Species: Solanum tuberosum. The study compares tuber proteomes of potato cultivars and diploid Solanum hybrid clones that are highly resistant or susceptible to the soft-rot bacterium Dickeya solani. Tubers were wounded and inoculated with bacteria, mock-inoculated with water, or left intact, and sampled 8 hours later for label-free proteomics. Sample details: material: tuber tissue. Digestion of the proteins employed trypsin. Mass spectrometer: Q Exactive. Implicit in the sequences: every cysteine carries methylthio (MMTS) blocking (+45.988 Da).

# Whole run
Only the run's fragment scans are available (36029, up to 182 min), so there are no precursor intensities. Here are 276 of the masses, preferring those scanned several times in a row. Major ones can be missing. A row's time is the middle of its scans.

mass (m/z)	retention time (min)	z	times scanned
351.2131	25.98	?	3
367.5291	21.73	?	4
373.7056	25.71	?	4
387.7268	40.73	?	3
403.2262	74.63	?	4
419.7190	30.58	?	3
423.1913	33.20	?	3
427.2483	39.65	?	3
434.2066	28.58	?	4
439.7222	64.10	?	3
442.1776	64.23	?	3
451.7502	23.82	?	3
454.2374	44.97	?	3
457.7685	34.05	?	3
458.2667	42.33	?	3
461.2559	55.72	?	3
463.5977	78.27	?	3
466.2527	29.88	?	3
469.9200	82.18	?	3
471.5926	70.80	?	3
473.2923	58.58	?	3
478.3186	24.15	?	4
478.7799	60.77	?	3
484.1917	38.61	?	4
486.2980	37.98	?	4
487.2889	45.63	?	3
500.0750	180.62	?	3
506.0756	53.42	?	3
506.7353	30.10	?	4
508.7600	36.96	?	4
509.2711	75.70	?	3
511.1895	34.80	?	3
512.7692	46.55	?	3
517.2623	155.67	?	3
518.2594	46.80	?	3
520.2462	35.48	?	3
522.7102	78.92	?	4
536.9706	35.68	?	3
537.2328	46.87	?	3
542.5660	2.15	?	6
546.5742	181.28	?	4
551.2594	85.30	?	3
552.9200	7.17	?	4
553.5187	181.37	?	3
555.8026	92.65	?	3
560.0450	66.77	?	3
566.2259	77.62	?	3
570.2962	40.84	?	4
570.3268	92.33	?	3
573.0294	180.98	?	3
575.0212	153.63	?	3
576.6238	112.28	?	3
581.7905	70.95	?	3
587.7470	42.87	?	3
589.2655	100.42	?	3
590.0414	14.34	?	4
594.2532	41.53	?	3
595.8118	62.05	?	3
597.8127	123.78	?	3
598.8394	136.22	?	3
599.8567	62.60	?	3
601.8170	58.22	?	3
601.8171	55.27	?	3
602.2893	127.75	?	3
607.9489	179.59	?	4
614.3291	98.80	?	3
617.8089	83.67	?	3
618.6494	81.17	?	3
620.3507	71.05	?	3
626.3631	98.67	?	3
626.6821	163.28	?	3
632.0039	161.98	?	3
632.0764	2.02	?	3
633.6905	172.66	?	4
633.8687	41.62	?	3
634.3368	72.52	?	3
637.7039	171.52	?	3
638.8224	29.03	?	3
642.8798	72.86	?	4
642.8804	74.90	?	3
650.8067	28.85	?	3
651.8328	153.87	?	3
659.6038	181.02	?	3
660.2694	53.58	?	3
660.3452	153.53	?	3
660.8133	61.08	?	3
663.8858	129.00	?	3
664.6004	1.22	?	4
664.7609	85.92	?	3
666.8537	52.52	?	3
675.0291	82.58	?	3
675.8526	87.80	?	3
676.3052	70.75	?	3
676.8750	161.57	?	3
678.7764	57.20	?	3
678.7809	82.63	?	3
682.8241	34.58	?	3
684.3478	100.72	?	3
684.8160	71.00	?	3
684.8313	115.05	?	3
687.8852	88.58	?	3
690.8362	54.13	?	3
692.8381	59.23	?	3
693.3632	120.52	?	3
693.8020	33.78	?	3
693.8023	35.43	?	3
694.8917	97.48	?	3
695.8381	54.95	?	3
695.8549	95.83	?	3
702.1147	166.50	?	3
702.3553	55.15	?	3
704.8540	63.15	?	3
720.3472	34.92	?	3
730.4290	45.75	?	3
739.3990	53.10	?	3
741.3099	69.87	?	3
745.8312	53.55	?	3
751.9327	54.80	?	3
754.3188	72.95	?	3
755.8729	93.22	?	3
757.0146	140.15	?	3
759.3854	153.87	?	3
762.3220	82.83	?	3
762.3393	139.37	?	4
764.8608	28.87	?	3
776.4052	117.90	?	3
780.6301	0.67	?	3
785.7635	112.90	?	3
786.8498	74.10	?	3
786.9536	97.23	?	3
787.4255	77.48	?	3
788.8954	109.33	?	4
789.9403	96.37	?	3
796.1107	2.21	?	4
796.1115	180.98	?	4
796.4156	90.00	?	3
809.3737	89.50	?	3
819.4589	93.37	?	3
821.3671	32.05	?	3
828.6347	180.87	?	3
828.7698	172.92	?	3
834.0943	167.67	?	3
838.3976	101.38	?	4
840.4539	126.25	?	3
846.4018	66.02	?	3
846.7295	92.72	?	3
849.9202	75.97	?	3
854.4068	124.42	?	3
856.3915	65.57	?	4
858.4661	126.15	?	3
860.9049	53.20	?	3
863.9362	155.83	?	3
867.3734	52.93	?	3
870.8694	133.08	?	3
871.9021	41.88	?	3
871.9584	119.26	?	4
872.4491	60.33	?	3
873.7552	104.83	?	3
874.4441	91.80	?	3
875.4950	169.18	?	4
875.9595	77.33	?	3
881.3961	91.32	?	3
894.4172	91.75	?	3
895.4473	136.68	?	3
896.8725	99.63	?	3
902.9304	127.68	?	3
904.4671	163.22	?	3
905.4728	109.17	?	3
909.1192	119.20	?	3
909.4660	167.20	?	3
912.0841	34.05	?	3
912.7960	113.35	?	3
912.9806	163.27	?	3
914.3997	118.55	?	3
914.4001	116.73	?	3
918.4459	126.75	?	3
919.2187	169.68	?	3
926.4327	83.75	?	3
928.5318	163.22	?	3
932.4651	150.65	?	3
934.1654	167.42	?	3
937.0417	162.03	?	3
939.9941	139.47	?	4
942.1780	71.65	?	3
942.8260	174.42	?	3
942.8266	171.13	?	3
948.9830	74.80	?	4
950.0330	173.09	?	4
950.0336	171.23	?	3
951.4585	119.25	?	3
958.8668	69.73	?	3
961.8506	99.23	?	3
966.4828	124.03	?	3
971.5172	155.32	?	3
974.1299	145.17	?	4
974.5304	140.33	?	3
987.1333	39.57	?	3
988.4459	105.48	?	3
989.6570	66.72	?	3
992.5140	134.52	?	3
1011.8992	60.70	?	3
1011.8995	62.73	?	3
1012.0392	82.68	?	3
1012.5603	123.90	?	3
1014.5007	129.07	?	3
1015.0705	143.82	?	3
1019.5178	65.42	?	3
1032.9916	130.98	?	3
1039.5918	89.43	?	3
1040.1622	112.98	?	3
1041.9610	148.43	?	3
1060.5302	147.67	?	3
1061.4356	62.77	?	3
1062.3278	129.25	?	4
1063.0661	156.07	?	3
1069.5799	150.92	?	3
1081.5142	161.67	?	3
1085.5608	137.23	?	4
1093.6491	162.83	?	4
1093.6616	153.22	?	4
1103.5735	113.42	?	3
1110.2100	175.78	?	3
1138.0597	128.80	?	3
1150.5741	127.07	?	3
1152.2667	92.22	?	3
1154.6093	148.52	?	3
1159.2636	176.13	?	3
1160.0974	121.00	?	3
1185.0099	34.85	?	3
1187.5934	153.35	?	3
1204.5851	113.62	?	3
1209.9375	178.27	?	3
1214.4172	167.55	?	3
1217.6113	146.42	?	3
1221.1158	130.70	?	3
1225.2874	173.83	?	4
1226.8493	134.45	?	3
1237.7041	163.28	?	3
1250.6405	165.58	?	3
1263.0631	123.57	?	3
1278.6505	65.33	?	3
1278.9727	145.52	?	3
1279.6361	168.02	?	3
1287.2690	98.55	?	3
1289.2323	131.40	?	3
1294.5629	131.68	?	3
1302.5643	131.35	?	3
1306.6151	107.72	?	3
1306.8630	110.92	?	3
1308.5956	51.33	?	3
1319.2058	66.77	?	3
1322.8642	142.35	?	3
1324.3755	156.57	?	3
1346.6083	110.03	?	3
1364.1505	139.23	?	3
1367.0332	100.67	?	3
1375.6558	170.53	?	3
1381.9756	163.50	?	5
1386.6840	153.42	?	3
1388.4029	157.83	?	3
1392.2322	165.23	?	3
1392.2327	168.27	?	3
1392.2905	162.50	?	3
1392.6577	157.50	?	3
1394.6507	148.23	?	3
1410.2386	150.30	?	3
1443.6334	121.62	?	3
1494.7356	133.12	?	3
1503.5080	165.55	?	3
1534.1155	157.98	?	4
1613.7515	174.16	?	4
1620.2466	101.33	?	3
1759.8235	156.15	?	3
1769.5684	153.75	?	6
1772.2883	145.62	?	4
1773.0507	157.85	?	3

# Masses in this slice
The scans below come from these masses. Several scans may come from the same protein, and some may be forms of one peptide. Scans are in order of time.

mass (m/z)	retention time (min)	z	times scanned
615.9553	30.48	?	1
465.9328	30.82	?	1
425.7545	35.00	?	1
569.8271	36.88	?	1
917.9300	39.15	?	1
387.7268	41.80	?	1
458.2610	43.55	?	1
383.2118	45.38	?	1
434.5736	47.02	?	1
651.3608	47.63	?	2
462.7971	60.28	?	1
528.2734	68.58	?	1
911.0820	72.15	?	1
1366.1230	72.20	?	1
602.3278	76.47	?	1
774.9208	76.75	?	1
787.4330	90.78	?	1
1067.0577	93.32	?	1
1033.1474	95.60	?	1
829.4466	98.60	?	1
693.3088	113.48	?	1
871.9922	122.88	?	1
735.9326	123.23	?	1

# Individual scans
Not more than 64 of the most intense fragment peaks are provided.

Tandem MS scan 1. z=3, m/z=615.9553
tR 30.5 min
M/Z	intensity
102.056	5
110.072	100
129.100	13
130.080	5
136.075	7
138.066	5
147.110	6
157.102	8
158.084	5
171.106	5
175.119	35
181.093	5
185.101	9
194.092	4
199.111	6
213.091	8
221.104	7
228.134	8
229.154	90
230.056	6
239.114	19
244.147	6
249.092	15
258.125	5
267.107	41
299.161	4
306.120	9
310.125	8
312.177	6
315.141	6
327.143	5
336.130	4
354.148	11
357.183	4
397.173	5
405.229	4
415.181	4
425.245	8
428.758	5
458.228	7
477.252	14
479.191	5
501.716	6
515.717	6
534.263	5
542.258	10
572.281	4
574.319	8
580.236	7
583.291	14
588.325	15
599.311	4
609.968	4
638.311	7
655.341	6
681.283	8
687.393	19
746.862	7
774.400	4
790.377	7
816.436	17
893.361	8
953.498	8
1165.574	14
Identified fragments: 110.072: Imm-H, 267.107: b2+, 175.119: y1+, 687.393: y5+, 239.114: a2+, 816.436: y6+, 588.325: y4+, 477.252: y7++, 1165.574: y9+, 583.291: y9++, 953.498: y7+, 681.283: b6+, 893.361: b8+, 790.377: y13++, 746.862: y12++, 580.236: b10++, 136.075: Imm-Y, 312.177: y2+, 515.717: b9++, 102.056: Imm-E, 479.191: internal EPDH, 415.181: internal ESPT, 336.130: b3-H2O+
Candidates, best first:
1) HESPTEPDHEVYLHR, probability 99%

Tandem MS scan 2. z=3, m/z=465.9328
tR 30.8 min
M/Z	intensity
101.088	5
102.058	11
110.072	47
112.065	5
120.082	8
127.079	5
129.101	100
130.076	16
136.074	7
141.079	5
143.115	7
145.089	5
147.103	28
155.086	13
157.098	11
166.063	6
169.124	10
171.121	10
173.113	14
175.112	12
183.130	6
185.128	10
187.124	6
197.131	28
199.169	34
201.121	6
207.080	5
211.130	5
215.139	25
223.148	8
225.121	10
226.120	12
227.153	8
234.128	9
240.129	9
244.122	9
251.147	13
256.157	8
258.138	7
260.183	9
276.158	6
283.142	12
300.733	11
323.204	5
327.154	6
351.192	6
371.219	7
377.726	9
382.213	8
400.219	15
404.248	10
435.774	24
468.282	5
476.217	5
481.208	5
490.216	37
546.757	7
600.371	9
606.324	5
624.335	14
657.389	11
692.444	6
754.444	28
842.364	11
Identified fragments: 129.101: y1-H2O+, 754.444: y7+, 215.139: a2+, 624.335: b6-H2O+, 657.389: y6+, 225.121: b2-H2O+, 404.248: y3+, 377.726: y7++, 600.371: y5+, 276.158: y2+
Candidates, best first:
1) ELGDKVPGPVKEK, probability 90%

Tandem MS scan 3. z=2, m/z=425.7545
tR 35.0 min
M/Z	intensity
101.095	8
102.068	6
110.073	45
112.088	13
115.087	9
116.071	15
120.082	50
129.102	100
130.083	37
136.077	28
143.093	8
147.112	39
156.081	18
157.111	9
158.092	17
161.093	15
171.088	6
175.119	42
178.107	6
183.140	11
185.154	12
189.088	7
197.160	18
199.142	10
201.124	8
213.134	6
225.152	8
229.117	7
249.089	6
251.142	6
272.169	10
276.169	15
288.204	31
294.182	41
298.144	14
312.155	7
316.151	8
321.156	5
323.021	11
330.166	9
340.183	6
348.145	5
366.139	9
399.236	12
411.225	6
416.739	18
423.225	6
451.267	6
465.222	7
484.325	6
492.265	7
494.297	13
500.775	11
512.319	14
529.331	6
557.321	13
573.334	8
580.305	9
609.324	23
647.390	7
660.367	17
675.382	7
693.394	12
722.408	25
Identified fragments: 129.102: y1-H2O+, 120.082: Imm-F, 294.182: y2+, 147.112: y1+, 722.408: y6+, 609.324: y5+, 276.169: y2-H2O+, 494.297: y4+, 330.166: internal IDT, 316.151: internal DTV, 312.155: internal IDT-H2O, 340.183: b3-NH3+
Candidates, best first:
1) KIDTVFK, probability 99%

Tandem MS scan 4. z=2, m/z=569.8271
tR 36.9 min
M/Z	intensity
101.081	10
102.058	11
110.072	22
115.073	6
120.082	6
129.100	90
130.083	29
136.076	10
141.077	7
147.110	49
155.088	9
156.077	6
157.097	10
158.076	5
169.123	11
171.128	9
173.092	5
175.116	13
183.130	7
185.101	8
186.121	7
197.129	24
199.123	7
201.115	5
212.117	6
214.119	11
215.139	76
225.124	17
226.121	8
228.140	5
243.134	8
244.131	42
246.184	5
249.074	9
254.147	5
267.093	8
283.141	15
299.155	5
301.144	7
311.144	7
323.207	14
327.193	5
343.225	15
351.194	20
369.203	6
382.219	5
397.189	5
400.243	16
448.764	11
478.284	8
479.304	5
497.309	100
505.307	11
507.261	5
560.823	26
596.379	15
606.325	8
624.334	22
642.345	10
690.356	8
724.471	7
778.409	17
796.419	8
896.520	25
Identified fragments: 497.309: y5+, 215.139: a2+, 560.823: precursor-H2O++, 896.520: y9+, 624.334: b6-H2O+, 778.409: b8-H2O+, 225.124: b2-H2O+, 596.379: y6+, 448.764: y9++, 505.307: y10++, 642.345: b6+, 243.134: b2+, 796.419: b8+, 724.471: y7+, 246.184: y2+
Candidates, best first:
1) ELGDKVPGPVK, probability 99%

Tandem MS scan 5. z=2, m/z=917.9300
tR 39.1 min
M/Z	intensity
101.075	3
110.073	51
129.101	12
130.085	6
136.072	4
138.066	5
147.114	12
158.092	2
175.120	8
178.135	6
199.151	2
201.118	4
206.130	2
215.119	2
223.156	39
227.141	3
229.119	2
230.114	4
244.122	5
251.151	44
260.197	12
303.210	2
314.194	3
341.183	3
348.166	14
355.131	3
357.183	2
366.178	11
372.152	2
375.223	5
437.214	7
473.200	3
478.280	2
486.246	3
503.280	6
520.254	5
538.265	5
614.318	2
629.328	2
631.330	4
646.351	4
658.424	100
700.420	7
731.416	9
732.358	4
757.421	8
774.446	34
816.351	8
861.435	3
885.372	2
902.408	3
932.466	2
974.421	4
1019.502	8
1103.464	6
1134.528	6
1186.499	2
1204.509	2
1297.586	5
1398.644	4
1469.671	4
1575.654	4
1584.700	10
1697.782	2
Identified fragments: 110.073: Imm-H, 251.151: b2+, 223.156: a2+, 348.166: b3-H2O+, 147.114: y1+, 260.197: y2+, 129.101: y1-H2O+, 366.178: b3+, 1584.700: y14+, 1019.502: y9+, 816.351: b7+, 437.214: b4+, 130.085: y1-NH3+, 1103.464: b10+, 1134.528: y10+, 503.280: y4+, 520.254: b5-H2O+, 1297.586: y11+, 375.223: y3+, 538.265: b5+, 230.114: internal TQ, 1398.644: y12+, 1469.671: y13+, 1575.654: b14+, 974.421: b9+, 473.200: internal TQQD, 861.435: y7+, 372.152: internal QQD, 932.466: y8+, 1697.782: y15+, 614.318: y5-NH3+, 229.119: internal LD, 1204.509: b11+, 1186.499: b11-H2O+, 885.372: b8-H2O+
Candidates, best first:
1) HLDATYDSAETQQDIK, probability 99%

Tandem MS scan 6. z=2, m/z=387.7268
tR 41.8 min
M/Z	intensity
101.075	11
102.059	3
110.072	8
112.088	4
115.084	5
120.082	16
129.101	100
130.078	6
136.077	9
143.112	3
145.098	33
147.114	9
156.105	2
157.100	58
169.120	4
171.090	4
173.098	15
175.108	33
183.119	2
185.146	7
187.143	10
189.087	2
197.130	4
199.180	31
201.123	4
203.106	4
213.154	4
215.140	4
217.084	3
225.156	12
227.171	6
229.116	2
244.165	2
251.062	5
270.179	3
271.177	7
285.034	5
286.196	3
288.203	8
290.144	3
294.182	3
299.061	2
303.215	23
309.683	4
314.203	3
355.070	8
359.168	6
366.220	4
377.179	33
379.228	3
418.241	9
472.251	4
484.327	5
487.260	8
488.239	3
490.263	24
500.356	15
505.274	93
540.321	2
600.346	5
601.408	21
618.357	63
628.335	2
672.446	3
Identified fragments: none
Candidates, best first: no reliable match

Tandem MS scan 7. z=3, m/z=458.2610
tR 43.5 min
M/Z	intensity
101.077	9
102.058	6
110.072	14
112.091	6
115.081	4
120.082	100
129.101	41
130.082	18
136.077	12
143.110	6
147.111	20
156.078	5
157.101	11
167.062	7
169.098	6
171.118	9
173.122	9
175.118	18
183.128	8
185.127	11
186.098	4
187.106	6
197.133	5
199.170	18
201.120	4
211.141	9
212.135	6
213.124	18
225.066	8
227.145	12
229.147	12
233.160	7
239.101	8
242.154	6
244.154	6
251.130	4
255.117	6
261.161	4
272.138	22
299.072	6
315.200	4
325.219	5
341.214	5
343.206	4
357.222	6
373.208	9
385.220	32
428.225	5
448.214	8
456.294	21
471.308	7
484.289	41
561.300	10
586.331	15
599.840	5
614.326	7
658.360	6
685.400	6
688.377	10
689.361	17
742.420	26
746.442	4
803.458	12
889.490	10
Identified fragments: 120.082: Imm-F, 484.289: b4+, 385.220: b3+, 742.420: y7+, 272.138: b2+, 456.294: a4+, 147.111: y1+, 586.331: y5+, 889.490: y8+, 688.377: b6+, 471.308: y4+, 614.326: b5-NH3+, 357.222: a3+, 685.400: y6+, 169.098: internal PA, 428.225: internal GVDR, 599.840: y11-H2O++, 343.206: y6++, 315.200: y3+
Candidates, best first:
1) RDIVFGVDRPAK, probability 99%

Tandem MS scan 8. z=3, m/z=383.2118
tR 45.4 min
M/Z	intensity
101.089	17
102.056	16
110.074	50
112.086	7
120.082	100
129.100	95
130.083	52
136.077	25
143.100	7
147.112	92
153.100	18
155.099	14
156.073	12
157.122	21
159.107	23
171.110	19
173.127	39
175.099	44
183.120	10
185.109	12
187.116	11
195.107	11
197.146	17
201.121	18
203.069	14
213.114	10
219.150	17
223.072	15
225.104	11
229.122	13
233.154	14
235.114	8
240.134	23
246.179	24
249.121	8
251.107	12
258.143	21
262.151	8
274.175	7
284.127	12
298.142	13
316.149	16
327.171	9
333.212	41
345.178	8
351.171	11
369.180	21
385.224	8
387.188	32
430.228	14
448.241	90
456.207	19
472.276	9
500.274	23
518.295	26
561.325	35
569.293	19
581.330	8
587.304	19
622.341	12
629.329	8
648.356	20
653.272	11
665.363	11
Identified fragments: 147.112: y1+, 448.241: y4+, 333.212: y3+, 561.325: y5+, 387.188: b3+, 246.179: y2+, 240.134: b2-H2O+, 500.274: b4+, 369.180: b3-H2O+, 258.143: b2+, 648.356: y6+, 587.304: b5+, 569.293: b5-H2O+, 102.056: Imm-E, 316.149: internal SLD, 430.228: y4-H2O+, 298.142: internal SLD-H2O, 472.276: a4+
Candidates, best first:
1) KEELSLDSVK, probability 99%

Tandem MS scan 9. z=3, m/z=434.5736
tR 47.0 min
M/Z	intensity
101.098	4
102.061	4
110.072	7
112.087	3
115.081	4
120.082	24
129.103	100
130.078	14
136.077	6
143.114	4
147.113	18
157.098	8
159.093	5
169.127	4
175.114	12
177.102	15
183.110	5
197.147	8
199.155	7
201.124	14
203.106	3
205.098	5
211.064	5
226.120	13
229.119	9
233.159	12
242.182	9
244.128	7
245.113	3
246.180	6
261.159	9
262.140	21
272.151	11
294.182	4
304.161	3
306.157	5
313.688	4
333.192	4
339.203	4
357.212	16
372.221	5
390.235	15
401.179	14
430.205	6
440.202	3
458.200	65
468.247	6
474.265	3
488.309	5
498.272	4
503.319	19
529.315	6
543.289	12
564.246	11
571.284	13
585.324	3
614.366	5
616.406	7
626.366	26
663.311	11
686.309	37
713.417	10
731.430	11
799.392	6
Identified fragments: 129.103: y1-H2O+, 458.200: b4+, 686.309: b6+, 262.140: y2+, 503.319: y4+, 147.113: y1+, 357.212: y6-H2O++, 390.235: y3+, 401.179: b3+, 571.284: b5+, 543.289: a5+, 731.430: y6+, 713.417: y6-H2O+, 616.406: y5+, 244.128: y2-H2O+, 430.205: a4+, 799.392: b7+, 372.221: y3-H2O+, 245.113: y2-NH3+, 112.087: Imm-R-NH3
Candidates, best first:
1) RDEGIDLLKDK, probability 99%

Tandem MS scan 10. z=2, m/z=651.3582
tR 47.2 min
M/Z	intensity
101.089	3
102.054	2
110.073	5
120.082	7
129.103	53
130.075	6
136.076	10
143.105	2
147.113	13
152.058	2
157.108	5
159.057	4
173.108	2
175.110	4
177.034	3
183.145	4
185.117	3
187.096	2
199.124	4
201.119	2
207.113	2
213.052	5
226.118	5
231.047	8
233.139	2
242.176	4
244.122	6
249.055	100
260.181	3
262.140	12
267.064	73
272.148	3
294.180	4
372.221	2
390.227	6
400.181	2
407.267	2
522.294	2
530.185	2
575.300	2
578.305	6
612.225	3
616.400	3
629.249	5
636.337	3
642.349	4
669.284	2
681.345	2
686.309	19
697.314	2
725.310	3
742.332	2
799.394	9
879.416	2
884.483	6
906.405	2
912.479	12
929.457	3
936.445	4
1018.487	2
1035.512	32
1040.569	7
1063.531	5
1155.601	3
Same neutral mass as scan 9, at another charge and at about the same time. The peaks in common include scan 9's b6+, b7+, y1+, y2+ and y5+.
Identified fragments: 129.103: y1-H2O+, 686.309: b6+, 147.113: y1+, 262.140: y2+, 912.479: b8+, 799.394: b7+, 1040.569: b9+, 578.305: b10++, 884.483: a8+, 642.349: precursor-H2O++, 616.400: y5+, 1155.601: b10+, 102.054: Imm-E, 669.284: b6-NH3+, 372.221: y3-H2O+
Candidates, best first:
1) RDEGIDLLKDK, probability 99%

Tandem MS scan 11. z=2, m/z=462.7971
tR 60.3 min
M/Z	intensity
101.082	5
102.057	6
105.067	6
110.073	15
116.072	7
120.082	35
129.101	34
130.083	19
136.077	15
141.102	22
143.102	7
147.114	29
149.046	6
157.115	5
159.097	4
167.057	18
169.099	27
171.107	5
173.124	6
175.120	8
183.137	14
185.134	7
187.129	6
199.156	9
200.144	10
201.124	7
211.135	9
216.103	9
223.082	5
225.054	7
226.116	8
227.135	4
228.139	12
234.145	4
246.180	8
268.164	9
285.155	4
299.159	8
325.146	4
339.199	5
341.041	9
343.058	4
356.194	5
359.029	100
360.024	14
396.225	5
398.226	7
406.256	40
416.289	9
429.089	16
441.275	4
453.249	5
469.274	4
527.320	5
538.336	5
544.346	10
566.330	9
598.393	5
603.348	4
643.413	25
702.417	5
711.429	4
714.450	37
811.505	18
Identified fragments: 406.256: y8++, 714.450: y7+, 129.101: y1-H2O+, 147.114: y1+, 643.413: y6+, 811.505: y8+, 544.346: y5+, 416.289: y4+, 566.330: b6+, 268.164: internal PAV, 246.180: y2+, 527.320: y5-NH3+, 538.336: a6+, 356.194: internal AVQG, 453.249: internal PAVQG, 396.225: internal PAVQ, 285.155: internal VQG
Candidates, best first:
1) IPAVQGLVK, probability 99%

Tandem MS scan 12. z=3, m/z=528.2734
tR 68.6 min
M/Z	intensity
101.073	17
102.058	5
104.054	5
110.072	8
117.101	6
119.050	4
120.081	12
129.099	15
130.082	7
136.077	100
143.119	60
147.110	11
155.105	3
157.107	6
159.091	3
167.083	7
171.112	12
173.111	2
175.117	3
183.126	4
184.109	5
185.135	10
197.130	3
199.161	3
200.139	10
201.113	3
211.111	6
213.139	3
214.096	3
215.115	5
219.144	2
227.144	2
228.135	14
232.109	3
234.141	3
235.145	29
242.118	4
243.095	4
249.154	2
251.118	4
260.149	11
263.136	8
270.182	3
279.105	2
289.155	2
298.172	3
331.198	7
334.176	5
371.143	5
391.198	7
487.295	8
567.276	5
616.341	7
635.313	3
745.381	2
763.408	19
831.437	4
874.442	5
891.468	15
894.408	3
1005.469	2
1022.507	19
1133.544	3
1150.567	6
Identified fragments: 136.077: Imm-Y, 143.119: a2+, 235.145: y4-H2O++, 763.408: y6+, 1022.507: y8+, 891.468: y7+, 228.135: internal VQ, 171.112: b2+, 120.081: Imm-F, 147.110: y1+, 200.139: internal VQ-CO, 487.295: y4+, 331.198: y3+, 616.341: y5+, 391.198: internal YVQ, 1150.567: y9+, 334.176: b3+, 874.442: y7-NH3+, 104.054: Imm-M, 567.276: y9-NH3++, 1133.544: y9-NH3+
Candidates, best first:
1) GLYVQMQFERPSK, probability 99%

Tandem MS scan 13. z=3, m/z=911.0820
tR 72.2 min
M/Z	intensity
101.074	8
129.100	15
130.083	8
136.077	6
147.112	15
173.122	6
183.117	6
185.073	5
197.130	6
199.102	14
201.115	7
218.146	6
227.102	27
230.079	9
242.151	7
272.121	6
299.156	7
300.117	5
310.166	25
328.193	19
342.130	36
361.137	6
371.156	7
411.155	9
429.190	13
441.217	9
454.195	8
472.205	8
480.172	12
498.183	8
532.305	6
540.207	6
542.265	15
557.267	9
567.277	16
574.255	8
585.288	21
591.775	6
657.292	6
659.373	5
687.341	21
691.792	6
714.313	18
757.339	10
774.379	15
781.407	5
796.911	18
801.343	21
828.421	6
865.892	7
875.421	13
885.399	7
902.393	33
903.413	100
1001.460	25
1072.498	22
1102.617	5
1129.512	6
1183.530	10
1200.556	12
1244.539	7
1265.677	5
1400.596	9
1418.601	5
Identified fragments: 903.413: b8+, 342.130: internal PED, 902.393: y8+, 227.102: internal EP, 1001.460: y9+, 1072.498: y10+, 801.343: y7+, 687.341: b6+, 714.313: y6+, 542.265: y4+, 147.112: y1+, 774.379: b7+, 875.421: a8+, 1200.556: y11+, 1183.530: y11-NH3+, 1400.596: b13-H2O+, 230.079: internal DN, 441.217: y3+, 574.255: b5+, 865.892: b16++, 242.151: internal IQ, 885.399: b8-H2O+, 1244.539: b11+, 1129.512: b10+, 657.292: y5+, 136.077: Imm-Y, 361.137: internal TSGD, 591.775: y11-H2O++, 1418.601: b13+
Candidates, best first:
1) RDNSTLSEPEDSSIQAVTSGDTMYK, probability 99%

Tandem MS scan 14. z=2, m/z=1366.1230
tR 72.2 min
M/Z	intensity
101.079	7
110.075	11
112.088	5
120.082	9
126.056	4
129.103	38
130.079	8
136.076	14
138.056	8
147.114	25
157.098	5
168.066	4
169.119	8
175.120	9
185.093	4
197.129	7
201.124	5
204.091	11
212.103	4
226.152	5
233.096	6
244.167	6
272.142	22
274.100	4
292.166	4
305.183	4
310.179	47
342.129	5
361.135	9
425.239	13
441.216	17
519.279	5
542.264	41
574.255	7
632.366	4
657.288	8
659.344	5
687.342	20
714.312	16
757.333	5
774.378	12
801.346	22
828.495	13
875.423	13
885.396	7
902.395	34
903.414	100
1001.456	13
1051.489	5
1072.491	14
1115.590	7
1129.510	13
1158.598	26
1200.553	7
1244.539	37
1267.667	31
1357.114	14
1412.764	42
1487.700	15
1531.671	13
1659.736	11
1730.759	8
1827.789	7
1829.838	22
The same neutral mass as scan 13, at another charge and at about the same time. The peaks in common include scan 13's y4+, y5+, y6+, y7+, y8+, y9+, y10+ and y11+.
Identified fragments: 903.414: b8+, 310.179: y2+, 542.264: y4+, 129.103: y1-H2O+, 1244.539: b11+, 902.395: y8+, 147.114: y1+, 1829.838: b17+, 801.346: y7+, 687.342: b6+, 441.216: y3+, 714.312: y6+, 1487.700: y14+, 136.076: Imm-Y, 1357.114: precursor-H2O++, 1072.491: y10+, 1531.671: b14+, 875.423: a8+, 1001.456: y9+, 1129.510: b10+, 774.378: b7+, 1659.736: b15+, 361.135: internal TSGD, 1730.759: b16+, 657.288: y5+, 885.396: b8-H2O+, 574.255: b5+, 1200.553: y11+, 233.096: internal TM, 201.124: internal LS, 659.344: a6+, 342.129: internal PED, 757.333: b7-NH3+, 292.166: y2-H2O+
Candidates, best first:
1) RDNSTLSEPEDSSIQAVTSGDTMYK, probability 99%

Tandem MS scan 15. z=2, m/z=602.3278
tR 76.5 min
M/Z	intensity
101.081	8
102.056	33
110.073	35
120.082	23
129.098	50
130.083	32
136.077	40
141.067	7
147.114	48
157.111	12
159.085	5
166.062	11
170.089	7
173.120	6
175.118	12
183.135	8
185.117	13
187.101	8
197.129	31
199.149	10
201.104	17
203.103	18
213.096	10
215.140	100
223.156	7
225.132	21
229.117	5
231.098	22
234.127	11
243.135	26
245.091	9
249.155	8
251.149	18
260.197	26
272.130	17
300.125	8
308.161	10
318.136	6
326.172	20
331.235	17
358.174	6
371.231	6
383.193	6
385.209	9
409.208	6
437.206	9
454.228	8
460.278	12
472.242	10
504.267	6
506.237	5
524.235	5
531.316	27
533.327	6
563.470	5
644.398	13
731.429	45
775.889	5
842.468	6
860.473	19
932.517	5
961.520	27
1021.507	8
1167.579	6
Identified fragments: 215.140: a2+, 147.114: y1+, 731.429: y7+, 102.056: a1+, 961.520: y9+, 531.316: y5+, 243.135: b2+, 260.197: y2+, 231.098: internal TE, 326.172: b3-H2O+, 860.473: y8+, 203.103: internal TE-CO, 331.235: y3+, 644.398: y6+, 460.278: y4+, 385.209: internal LAEA, 842.468: y8-H2O+
Candidates, best first:
1) ELTESLAEAIK, probability 99%

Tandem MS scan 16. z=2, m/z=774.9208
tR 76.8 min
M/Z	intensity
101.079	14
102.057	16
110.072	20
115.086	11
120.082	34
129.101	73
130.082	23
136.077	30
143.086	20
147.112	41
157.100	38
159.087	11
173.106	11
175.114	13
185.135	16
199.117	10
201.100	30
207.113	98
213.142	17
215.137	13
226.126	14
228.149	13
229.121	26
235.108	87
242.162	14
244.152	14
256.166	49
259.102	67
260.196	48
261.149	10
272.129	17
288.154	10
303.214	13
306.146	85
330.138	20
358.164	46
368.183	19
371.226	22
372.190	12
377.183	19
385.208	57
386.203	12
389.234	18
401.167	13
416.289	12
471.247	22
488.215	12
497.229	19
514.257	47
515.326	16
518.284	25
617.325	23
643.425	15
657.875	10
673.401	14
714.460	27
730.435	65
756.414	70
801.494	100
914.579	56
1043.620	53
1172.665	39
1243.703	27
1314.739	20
Identified fragments: 801.494: y7+, 207.113: a2+, 235.108: b2+, 306.146: b3+, 129.101: y1-H2O+, 914.579: y8+, 1043.620: y9+, 147.112: y1+, 1172.665: y10+, 120.082: Imm-F, 714.460: y6+, 1243.703: y11+, 1314.739: y12+, 377.183: b4+, 102.057: Imm-E, 643.425: y5+, 401.167: internal AAEE, 303.214: y2+, 386.203: internal SAQV, 488.215: b5-H2O+, 657.875: y12++
Candidates, best first:
1) SFAAEEISAQVLRK, probability 99%

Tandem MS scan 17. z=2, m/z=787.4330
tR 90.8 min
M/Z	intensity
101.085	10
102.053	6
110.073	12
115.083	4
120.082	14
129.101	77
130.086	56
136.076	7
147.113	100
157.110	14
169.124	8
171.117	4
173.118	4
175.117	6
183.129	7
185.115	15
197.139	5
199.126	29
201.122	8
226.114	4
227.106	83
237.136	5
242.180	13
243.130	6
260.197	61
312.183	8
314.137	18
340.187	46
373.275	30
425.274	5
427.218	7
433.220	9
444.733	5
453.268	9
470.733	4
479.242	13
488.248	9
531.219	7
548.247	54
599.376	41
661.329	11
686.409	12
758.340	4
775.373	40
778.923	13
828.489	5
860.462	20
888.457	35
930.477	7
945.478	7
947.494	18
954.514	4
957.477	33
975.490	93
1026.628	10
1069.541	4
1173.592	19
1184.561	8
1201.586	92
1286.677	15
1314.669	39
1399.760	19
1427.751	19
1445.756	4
Identified fragments: 147.113: y1+, 975.490: b8+, 1201.586: b10+, 129.101: y1-H2O+, 260.197: y2+, 130.086: y1-NH3+, 548.247: b4+, 340.187: internal PEL, 599.376: y5+, 775.373: b6+, 1314.669: b11+, 888.457: b7+, 957.477: b8-H2O+, 860.462: a7+, 1173.592: a10+, 1399.760: a12+, 1427.751: b12+, 947.494: a8+, 314.137: internal SPE, 1286.677: a11+, 120.082: Imm-F, 778.923: precursor-NH3++, 479.242: b8-H2O++, 686.409: y6+, 661.329: b5+, 1026.628: y9+, 433.220: b3+, 453.268: internal PELL, 488.248: b8++, 201.122: internal LS, 1184.561: b10-NH3+, 531.219: b4-NH3+, 427.218: internal LSPE, 444.733: b7++, 758.340: b6-NH3+
Candidates, best first:
1) RFEDLNLSPELLK, probability 99%

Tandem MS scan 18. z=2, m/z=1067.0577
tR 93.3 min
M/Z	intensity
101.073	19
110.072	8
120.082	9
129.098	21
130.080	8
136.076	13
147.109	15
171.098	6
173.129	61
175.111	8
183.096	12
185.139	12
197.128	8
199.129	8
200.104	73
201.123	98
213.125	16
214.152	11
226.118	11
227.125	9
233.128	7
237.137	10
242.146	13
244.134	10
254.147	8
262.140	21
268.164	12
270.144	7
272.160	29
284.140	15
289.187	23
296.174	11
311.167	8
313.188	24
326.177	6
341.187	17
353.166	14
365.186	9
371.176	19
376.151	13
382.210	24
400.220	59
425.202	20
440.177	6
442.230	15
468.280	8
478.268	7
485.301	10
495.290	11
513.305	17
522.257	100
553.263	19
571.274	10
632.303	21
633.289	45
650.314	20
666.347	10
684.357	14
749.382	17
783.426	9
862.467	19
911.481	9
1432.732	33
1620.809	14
Identified fragments: 522.257: y4+, 201.123: b2+, 200.104: internal AQ, 173.129: a2+, 400.220: b4+, 633.289: y5-NH3+, 1432.732: y13+, 272.160: b3+, 313.188: internal IAQ, 382.210: b4-H2O+, 262.140: y2+, 632.303: y5-H2O+, 650.314: y5+, 425.202: y3+, 862.467: y7+, 513.305: b5+, 749.382: y6+, 684.357: b7-NH3+, 1620.809: y15+, 136.076: Imm-Y, 376.151: internal PYD, 226.118: internal QP, 495.290: b5-H2O+, 571.274: internal PDASSI, 254.147: b3-H2O+
Candidates, best first:
1) SIAQISTPDASSILVQPYDK, probability 99%

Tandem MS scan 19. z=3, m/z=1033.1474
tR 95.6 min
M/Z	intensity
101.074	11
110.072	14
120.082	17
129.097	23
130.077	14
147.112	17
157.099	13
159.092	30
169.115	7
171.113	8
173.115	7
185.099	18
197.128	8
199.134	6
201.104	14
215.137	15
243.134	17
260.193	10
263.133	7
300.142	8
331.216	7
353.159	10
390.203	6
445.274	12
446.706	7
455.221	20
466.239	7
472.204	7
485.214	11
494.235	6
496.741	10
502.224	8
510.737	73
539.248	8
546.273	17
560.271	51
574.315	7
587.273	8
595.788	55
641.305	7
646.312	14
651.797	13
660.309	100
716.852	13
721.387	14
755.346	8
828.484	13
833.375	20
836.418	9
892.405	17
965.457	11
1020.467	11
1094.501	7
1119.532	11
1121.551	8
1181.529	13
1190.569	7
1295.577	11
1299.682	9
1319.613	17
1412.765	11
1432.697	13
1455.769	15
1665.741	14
Identified fragments: 660.309: b11++, 510.737: b8++, 595.788: b10++, 560.271: b9++, 159.092: Imm-W, 833.375: y14++, 1319.613: b11+, 243.134: b2+, 147.112: y1+, 892.405: b7+, 120.082: Imm-F, 215.137: a2+, 1665.741: y14+, 110.072: Imm-H, 721.387: y6+, 1181.529: y10+, 716.852: b12++, 651.797: b11-NH3++, 1432.697: b12+, 445.274: y4+, 1020.467: b8+, 1119.532: b9+, 485.214: internal PSWN, 1295.577: y11+, 965.457: y8+, 260.193: y2+, 836.418: y7+, 502.224: b8-NH3++, 755.346: b6+, 171.113: internal VA, 587.273: b10-NH3++, 1094.501: y9+, 574.315: y5+, 1190.569: b10+, 466.239: a4+, 446.706: b7++, 641.305: b5+, 494.235: b4+
Candidates, best first:
1) IENHFNHQVAEIPSWNSEEDFENALK, probability 99%

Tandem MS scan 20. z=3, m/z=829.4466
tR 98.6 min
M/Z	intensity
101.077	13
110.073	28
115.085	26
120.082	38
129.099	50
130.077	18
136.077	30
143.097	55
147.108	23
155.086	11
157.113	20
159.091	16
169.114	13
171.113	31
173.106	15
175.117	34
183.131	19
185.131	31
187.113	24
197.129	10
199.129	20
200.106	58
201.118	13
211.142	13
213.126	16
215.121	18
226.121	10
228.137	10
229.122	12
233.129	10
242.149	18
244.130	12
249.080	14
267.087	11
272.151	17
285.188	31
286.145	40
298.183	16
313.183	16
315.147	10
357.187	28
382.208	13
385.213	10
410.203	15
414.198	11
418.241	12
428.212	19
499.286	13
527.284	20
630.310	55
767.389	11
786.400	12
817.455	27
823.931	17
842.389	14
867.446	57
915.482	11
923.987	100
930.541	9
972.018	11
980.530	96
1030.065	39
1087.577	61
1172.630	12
Identified fragments: 923.987: y17++, 980.530: y18++, 1087.577: y20++, 200.106: b3+, 867.446: y16++, 630.310: y5+, 1030.065: y19++, 120.082: Imm-F, 175.117: y1+, 171.113: internal GL, 110.073: Imm-H, 115.085: a2+, 527.284: b6+, 428.212: b5+, 242.149: internal AGL, 823.931: y15++, 313.183: b4+, 410.203: b5-H2O+, 842.389: y7+, 382.208: internal NGPL, 499.286: a6+, 1172.630: y22++, 767.389: y14++, 915.482: y17-NH3++, 972.018: y18-NH3++
Candidates, best first:
1) AAGLDVIISIRPGNGPLPDNHGFR, probability 99%

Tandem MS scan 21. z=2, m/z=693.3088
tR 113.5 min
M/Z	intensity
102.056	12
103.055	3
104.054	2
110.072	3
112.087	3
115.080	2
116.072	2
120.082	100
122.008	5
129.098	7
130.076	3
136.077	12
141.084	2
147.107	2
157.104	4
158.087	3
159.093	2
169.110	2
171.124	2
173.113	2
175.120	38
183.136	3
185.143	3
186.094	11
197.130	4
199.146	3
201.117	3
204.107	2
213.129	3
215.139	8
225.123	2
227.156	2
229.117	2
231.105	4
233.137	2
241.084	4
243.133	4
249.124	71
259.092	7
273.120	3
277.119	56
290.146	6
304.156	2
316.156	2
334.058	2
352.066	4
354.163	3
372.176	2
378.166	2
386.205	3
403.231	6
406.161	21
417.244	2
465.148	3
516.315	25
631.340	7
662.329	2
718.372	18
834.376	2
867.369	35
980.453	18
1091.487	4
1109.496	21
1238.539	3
Identified fragments: 120.082: Imm-F, 249.124: a2+, 277.119: b2+, 175.120: y1+, 867.369: y7+, 516.315: y4+, 406.161: b3+, 1109.496: y9+, 980.453: y8+, 718.372: y6+, 102.056: Imm-E, 215.139: internal EL-CO, 259.092: internal EE, 631.340: y5+, 403.231: y3+, 290.146: y2+, 1091.487: y9-H2O+, 243.133: internal EL, 352.066: internal CSD, 241.084: internal EE-H2O, 354.163: internal EEL-H2O, 273.120: y2-NH3+, 465.148: internal LCSD, 1238.539: y10+, 386.205: y3-NH3+, 112.087: Imm-R-NH3, 372.176: internal EEL, 225.123: internal EL-H2O, 229.117: internal DL, 378.166: a3+
Candidates, best first:
1) FEELCSDLLDR, probability 99%

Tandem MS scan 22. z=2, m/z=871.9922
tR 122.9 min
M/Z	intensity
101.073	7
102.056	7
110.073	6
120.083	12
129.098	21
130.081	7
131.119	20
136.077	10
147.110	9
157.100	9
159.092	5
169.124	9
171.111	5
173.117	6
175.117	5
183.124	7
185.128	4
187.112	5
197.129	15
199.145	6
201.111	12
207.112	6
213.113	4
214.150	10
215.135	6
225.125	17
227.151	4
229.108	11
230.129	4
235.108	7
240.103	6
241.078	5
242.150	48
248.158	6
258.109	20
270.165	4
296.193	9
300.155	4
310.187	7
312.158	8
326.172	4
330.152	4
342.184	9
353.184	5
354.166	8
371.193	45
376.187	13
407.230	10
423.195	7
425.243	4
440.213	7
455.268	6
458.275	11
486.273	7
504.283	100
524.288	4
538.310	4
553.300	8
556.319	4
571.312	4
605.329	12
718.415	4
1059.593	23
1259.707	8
Identified fragments: 504.283: y4+, 242.150: b2+, 371.193: b3+, 1059.593: y9+, 258.109: internal QE, 225.125: b2-NH3+, 605.329: y5+, 407.230: y3+, 136.077: Imm-Y, 342.184: internal LPM, 553.300: b5-H2O+, 354.166: b3-NH3+, 1259.707: y11+, 102.056: Imm-E, 486.273: y4-H2O+, 455.268: internal LPMI, 353.184: b3-H2O+, 571.312: b5+, 556.319: internal PMILT, 718.415: y6+
Candidates, best first:
1) IQEISLPMILTPPYK, probability 99%

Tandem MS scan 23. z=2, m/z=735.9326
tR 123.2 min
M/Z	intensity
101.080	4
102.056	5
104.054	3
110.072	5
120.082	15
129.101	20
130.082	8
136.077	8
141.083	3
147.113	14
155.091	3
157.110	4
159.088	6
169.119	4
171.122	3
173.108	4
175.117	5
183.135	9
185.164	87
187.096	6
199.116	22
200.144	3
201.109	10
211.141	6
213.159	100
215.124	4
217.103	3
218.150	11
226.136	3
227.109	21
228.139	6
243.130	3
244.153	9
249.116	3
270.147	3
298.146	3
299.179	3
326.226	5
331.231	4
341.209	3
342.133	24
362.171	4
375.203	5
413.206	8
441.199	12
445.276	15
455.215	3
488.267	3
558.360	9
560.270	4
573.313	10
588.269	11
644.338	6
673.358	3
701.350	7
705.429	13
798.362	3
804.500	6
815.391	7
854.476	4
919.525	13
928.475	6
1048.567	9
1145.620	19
Identified fragments: 213.159: b2+, 185.164: a2+, 129.101: y1-H2O+, 1145.620: y10+, 120.082: Imm-F, 445.276: y4+, 147.113: y1+, 919.525: y8+, 705.429: y6+, 441.199: internal PEDV, 218.150: y2+, 588.269: internal PEDVF, 573.313: y10++, 1048.567: y9+, 558.360: y5+, 701.350: internal PEDVFI, 804.500: y7+, 102.056: Imm-E, 375.203: internal FIN, 331.231: y3+, 362.171: internal DVF, 455.215: internal LPED
Candidates, best first:
1) LVLPEDVFINIAK, probability 99%

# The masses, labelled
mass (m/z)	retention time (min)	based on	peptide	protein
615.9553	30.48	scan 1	HESPTEPDHEVYLHR	RNA helicase (A0ABQ7WH28)
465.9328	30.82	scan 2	ELGDKVPGPVKEK	Uncharacterized protein (A0ABQ7WV43)
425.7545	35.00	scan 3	KIDTVFK	Ribosome-recycling factor, chloroplastic (A0ABQ7TVA5)
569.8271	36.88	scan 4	ELGDKVPGPVK	Uncharacterized protein (A0ABQ7WV43)
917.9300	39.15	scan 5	HLDATYDSAETQQDIK	Probable bifunctional methylthioribulose-1-phosphate dehydratase/enolase-phosphatase E1 (A0ABQ7UF63)
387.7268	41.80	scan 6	no label	-
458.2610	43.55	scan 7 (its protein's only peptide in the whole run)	RDIVFGVDRPAK	RRM domain-containing protein (A0ABQ7WP62) (rests on one peptide)
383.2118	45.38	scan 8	KEELSLDSVK	RNA helicase (A0ABQ7WH28)
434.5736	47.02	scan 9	RDEGIDLLKDK	Uncharacterized protein (A0ABQ7WV43)
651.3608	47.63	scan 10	RDEGIDLLKDK	Uncharacterized protein (A0ABQ7WV43)
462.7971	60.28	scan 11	IPAVQGLVK	Uncharacterized protein (A0ABQ7WV43)
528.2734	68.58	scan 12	GLYVQMQFERPSK	RNA helicase (A0ABQ7WH28)
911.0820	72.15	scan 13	RDNSTLSEPEDSSIQAVTSGDTMYK	RNA helicase (A0ABQ7WH28)
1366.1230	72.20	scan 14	RDNSTLSEPEDSSIQAVTSGDTMYK	RNA helicase (A0ABQ7WH28)
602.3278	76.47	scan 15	ELTESLAEAIK	Probable bifunctional methylthioribulose-1-phosphate dehydratase/enolase-phosphatase E1 (A0ABQ7UF63)
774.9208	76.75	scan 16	SFAAEEISAQVLRK	Uncharacterized protein (A0ABQ7WV43)
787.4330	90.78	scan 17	RFEDLNLSPELLK	RNA helicase (A0ABQ7WH28)
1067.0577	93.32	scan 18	SIAQISTPDASSILVQPYDK	Ribosome-recycling factor, chloroplastic (A0ABQ7TVA5)
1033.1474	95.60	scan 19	IENHFNHQVAEIPSWNSEEDFENALK	RNA helicase (A0ABQ7WH28)
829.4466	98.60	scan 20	AAGLDVIISIRPGNGPLPDNHGFR	Probable bifunctional methylthioribulose-1-phosphate dehydratase/enolase-phosphatase E1 (A0ABQ7UF63)
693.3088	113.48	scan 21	FEELCSDLLDR	Uncharacterized protein (A0ABQ7WV43)
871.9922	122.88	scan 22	IQEISLPMILTPPYK	RNA helicase (A0ABQ7WH28)
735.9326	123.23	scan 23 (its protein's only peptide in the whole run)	LVLPEDVFINIAK	Reticulon-like protein (A0ABQ7W0Q5) (rests on one peptide)

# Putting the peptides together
- Scans 1, 8, 12, 13, 14, 17, 19 and 22: 7 peptides of RNA helicase (KY290_005737, A0ABQ7WH28). These scans cover residues 78-102, 106-146, 324-333, 441-455 and 484-509 of its 514 residues.
- Scans 2, 4, 9, 10, 11, 16 and 21: 6 peptides of Uncharacterized protein (KY290_004226, A0ABQ7WV43). These scans cover residues 175-188, 307-317, 366-376, 407-415 and 613-625 of its 706 residues.
- Scans 3 and 18: 2 peptides of Ribosome-recycling factor, chloroplastic (KY290_037191, A0ABQ7TVA5). These scans cover residues 135-154 and 252-258 of its 277 residues.
- Scans 5, 15 and 20: 3 peptides of Probable bifunctional methylthioribulose-1-phosphate dehydratase/enolase-phosphatase E1 (KY290_032896, A0ABQ7UF63). These scans cover residues 188-198, 305-320 and 484-507 of its 515 residues.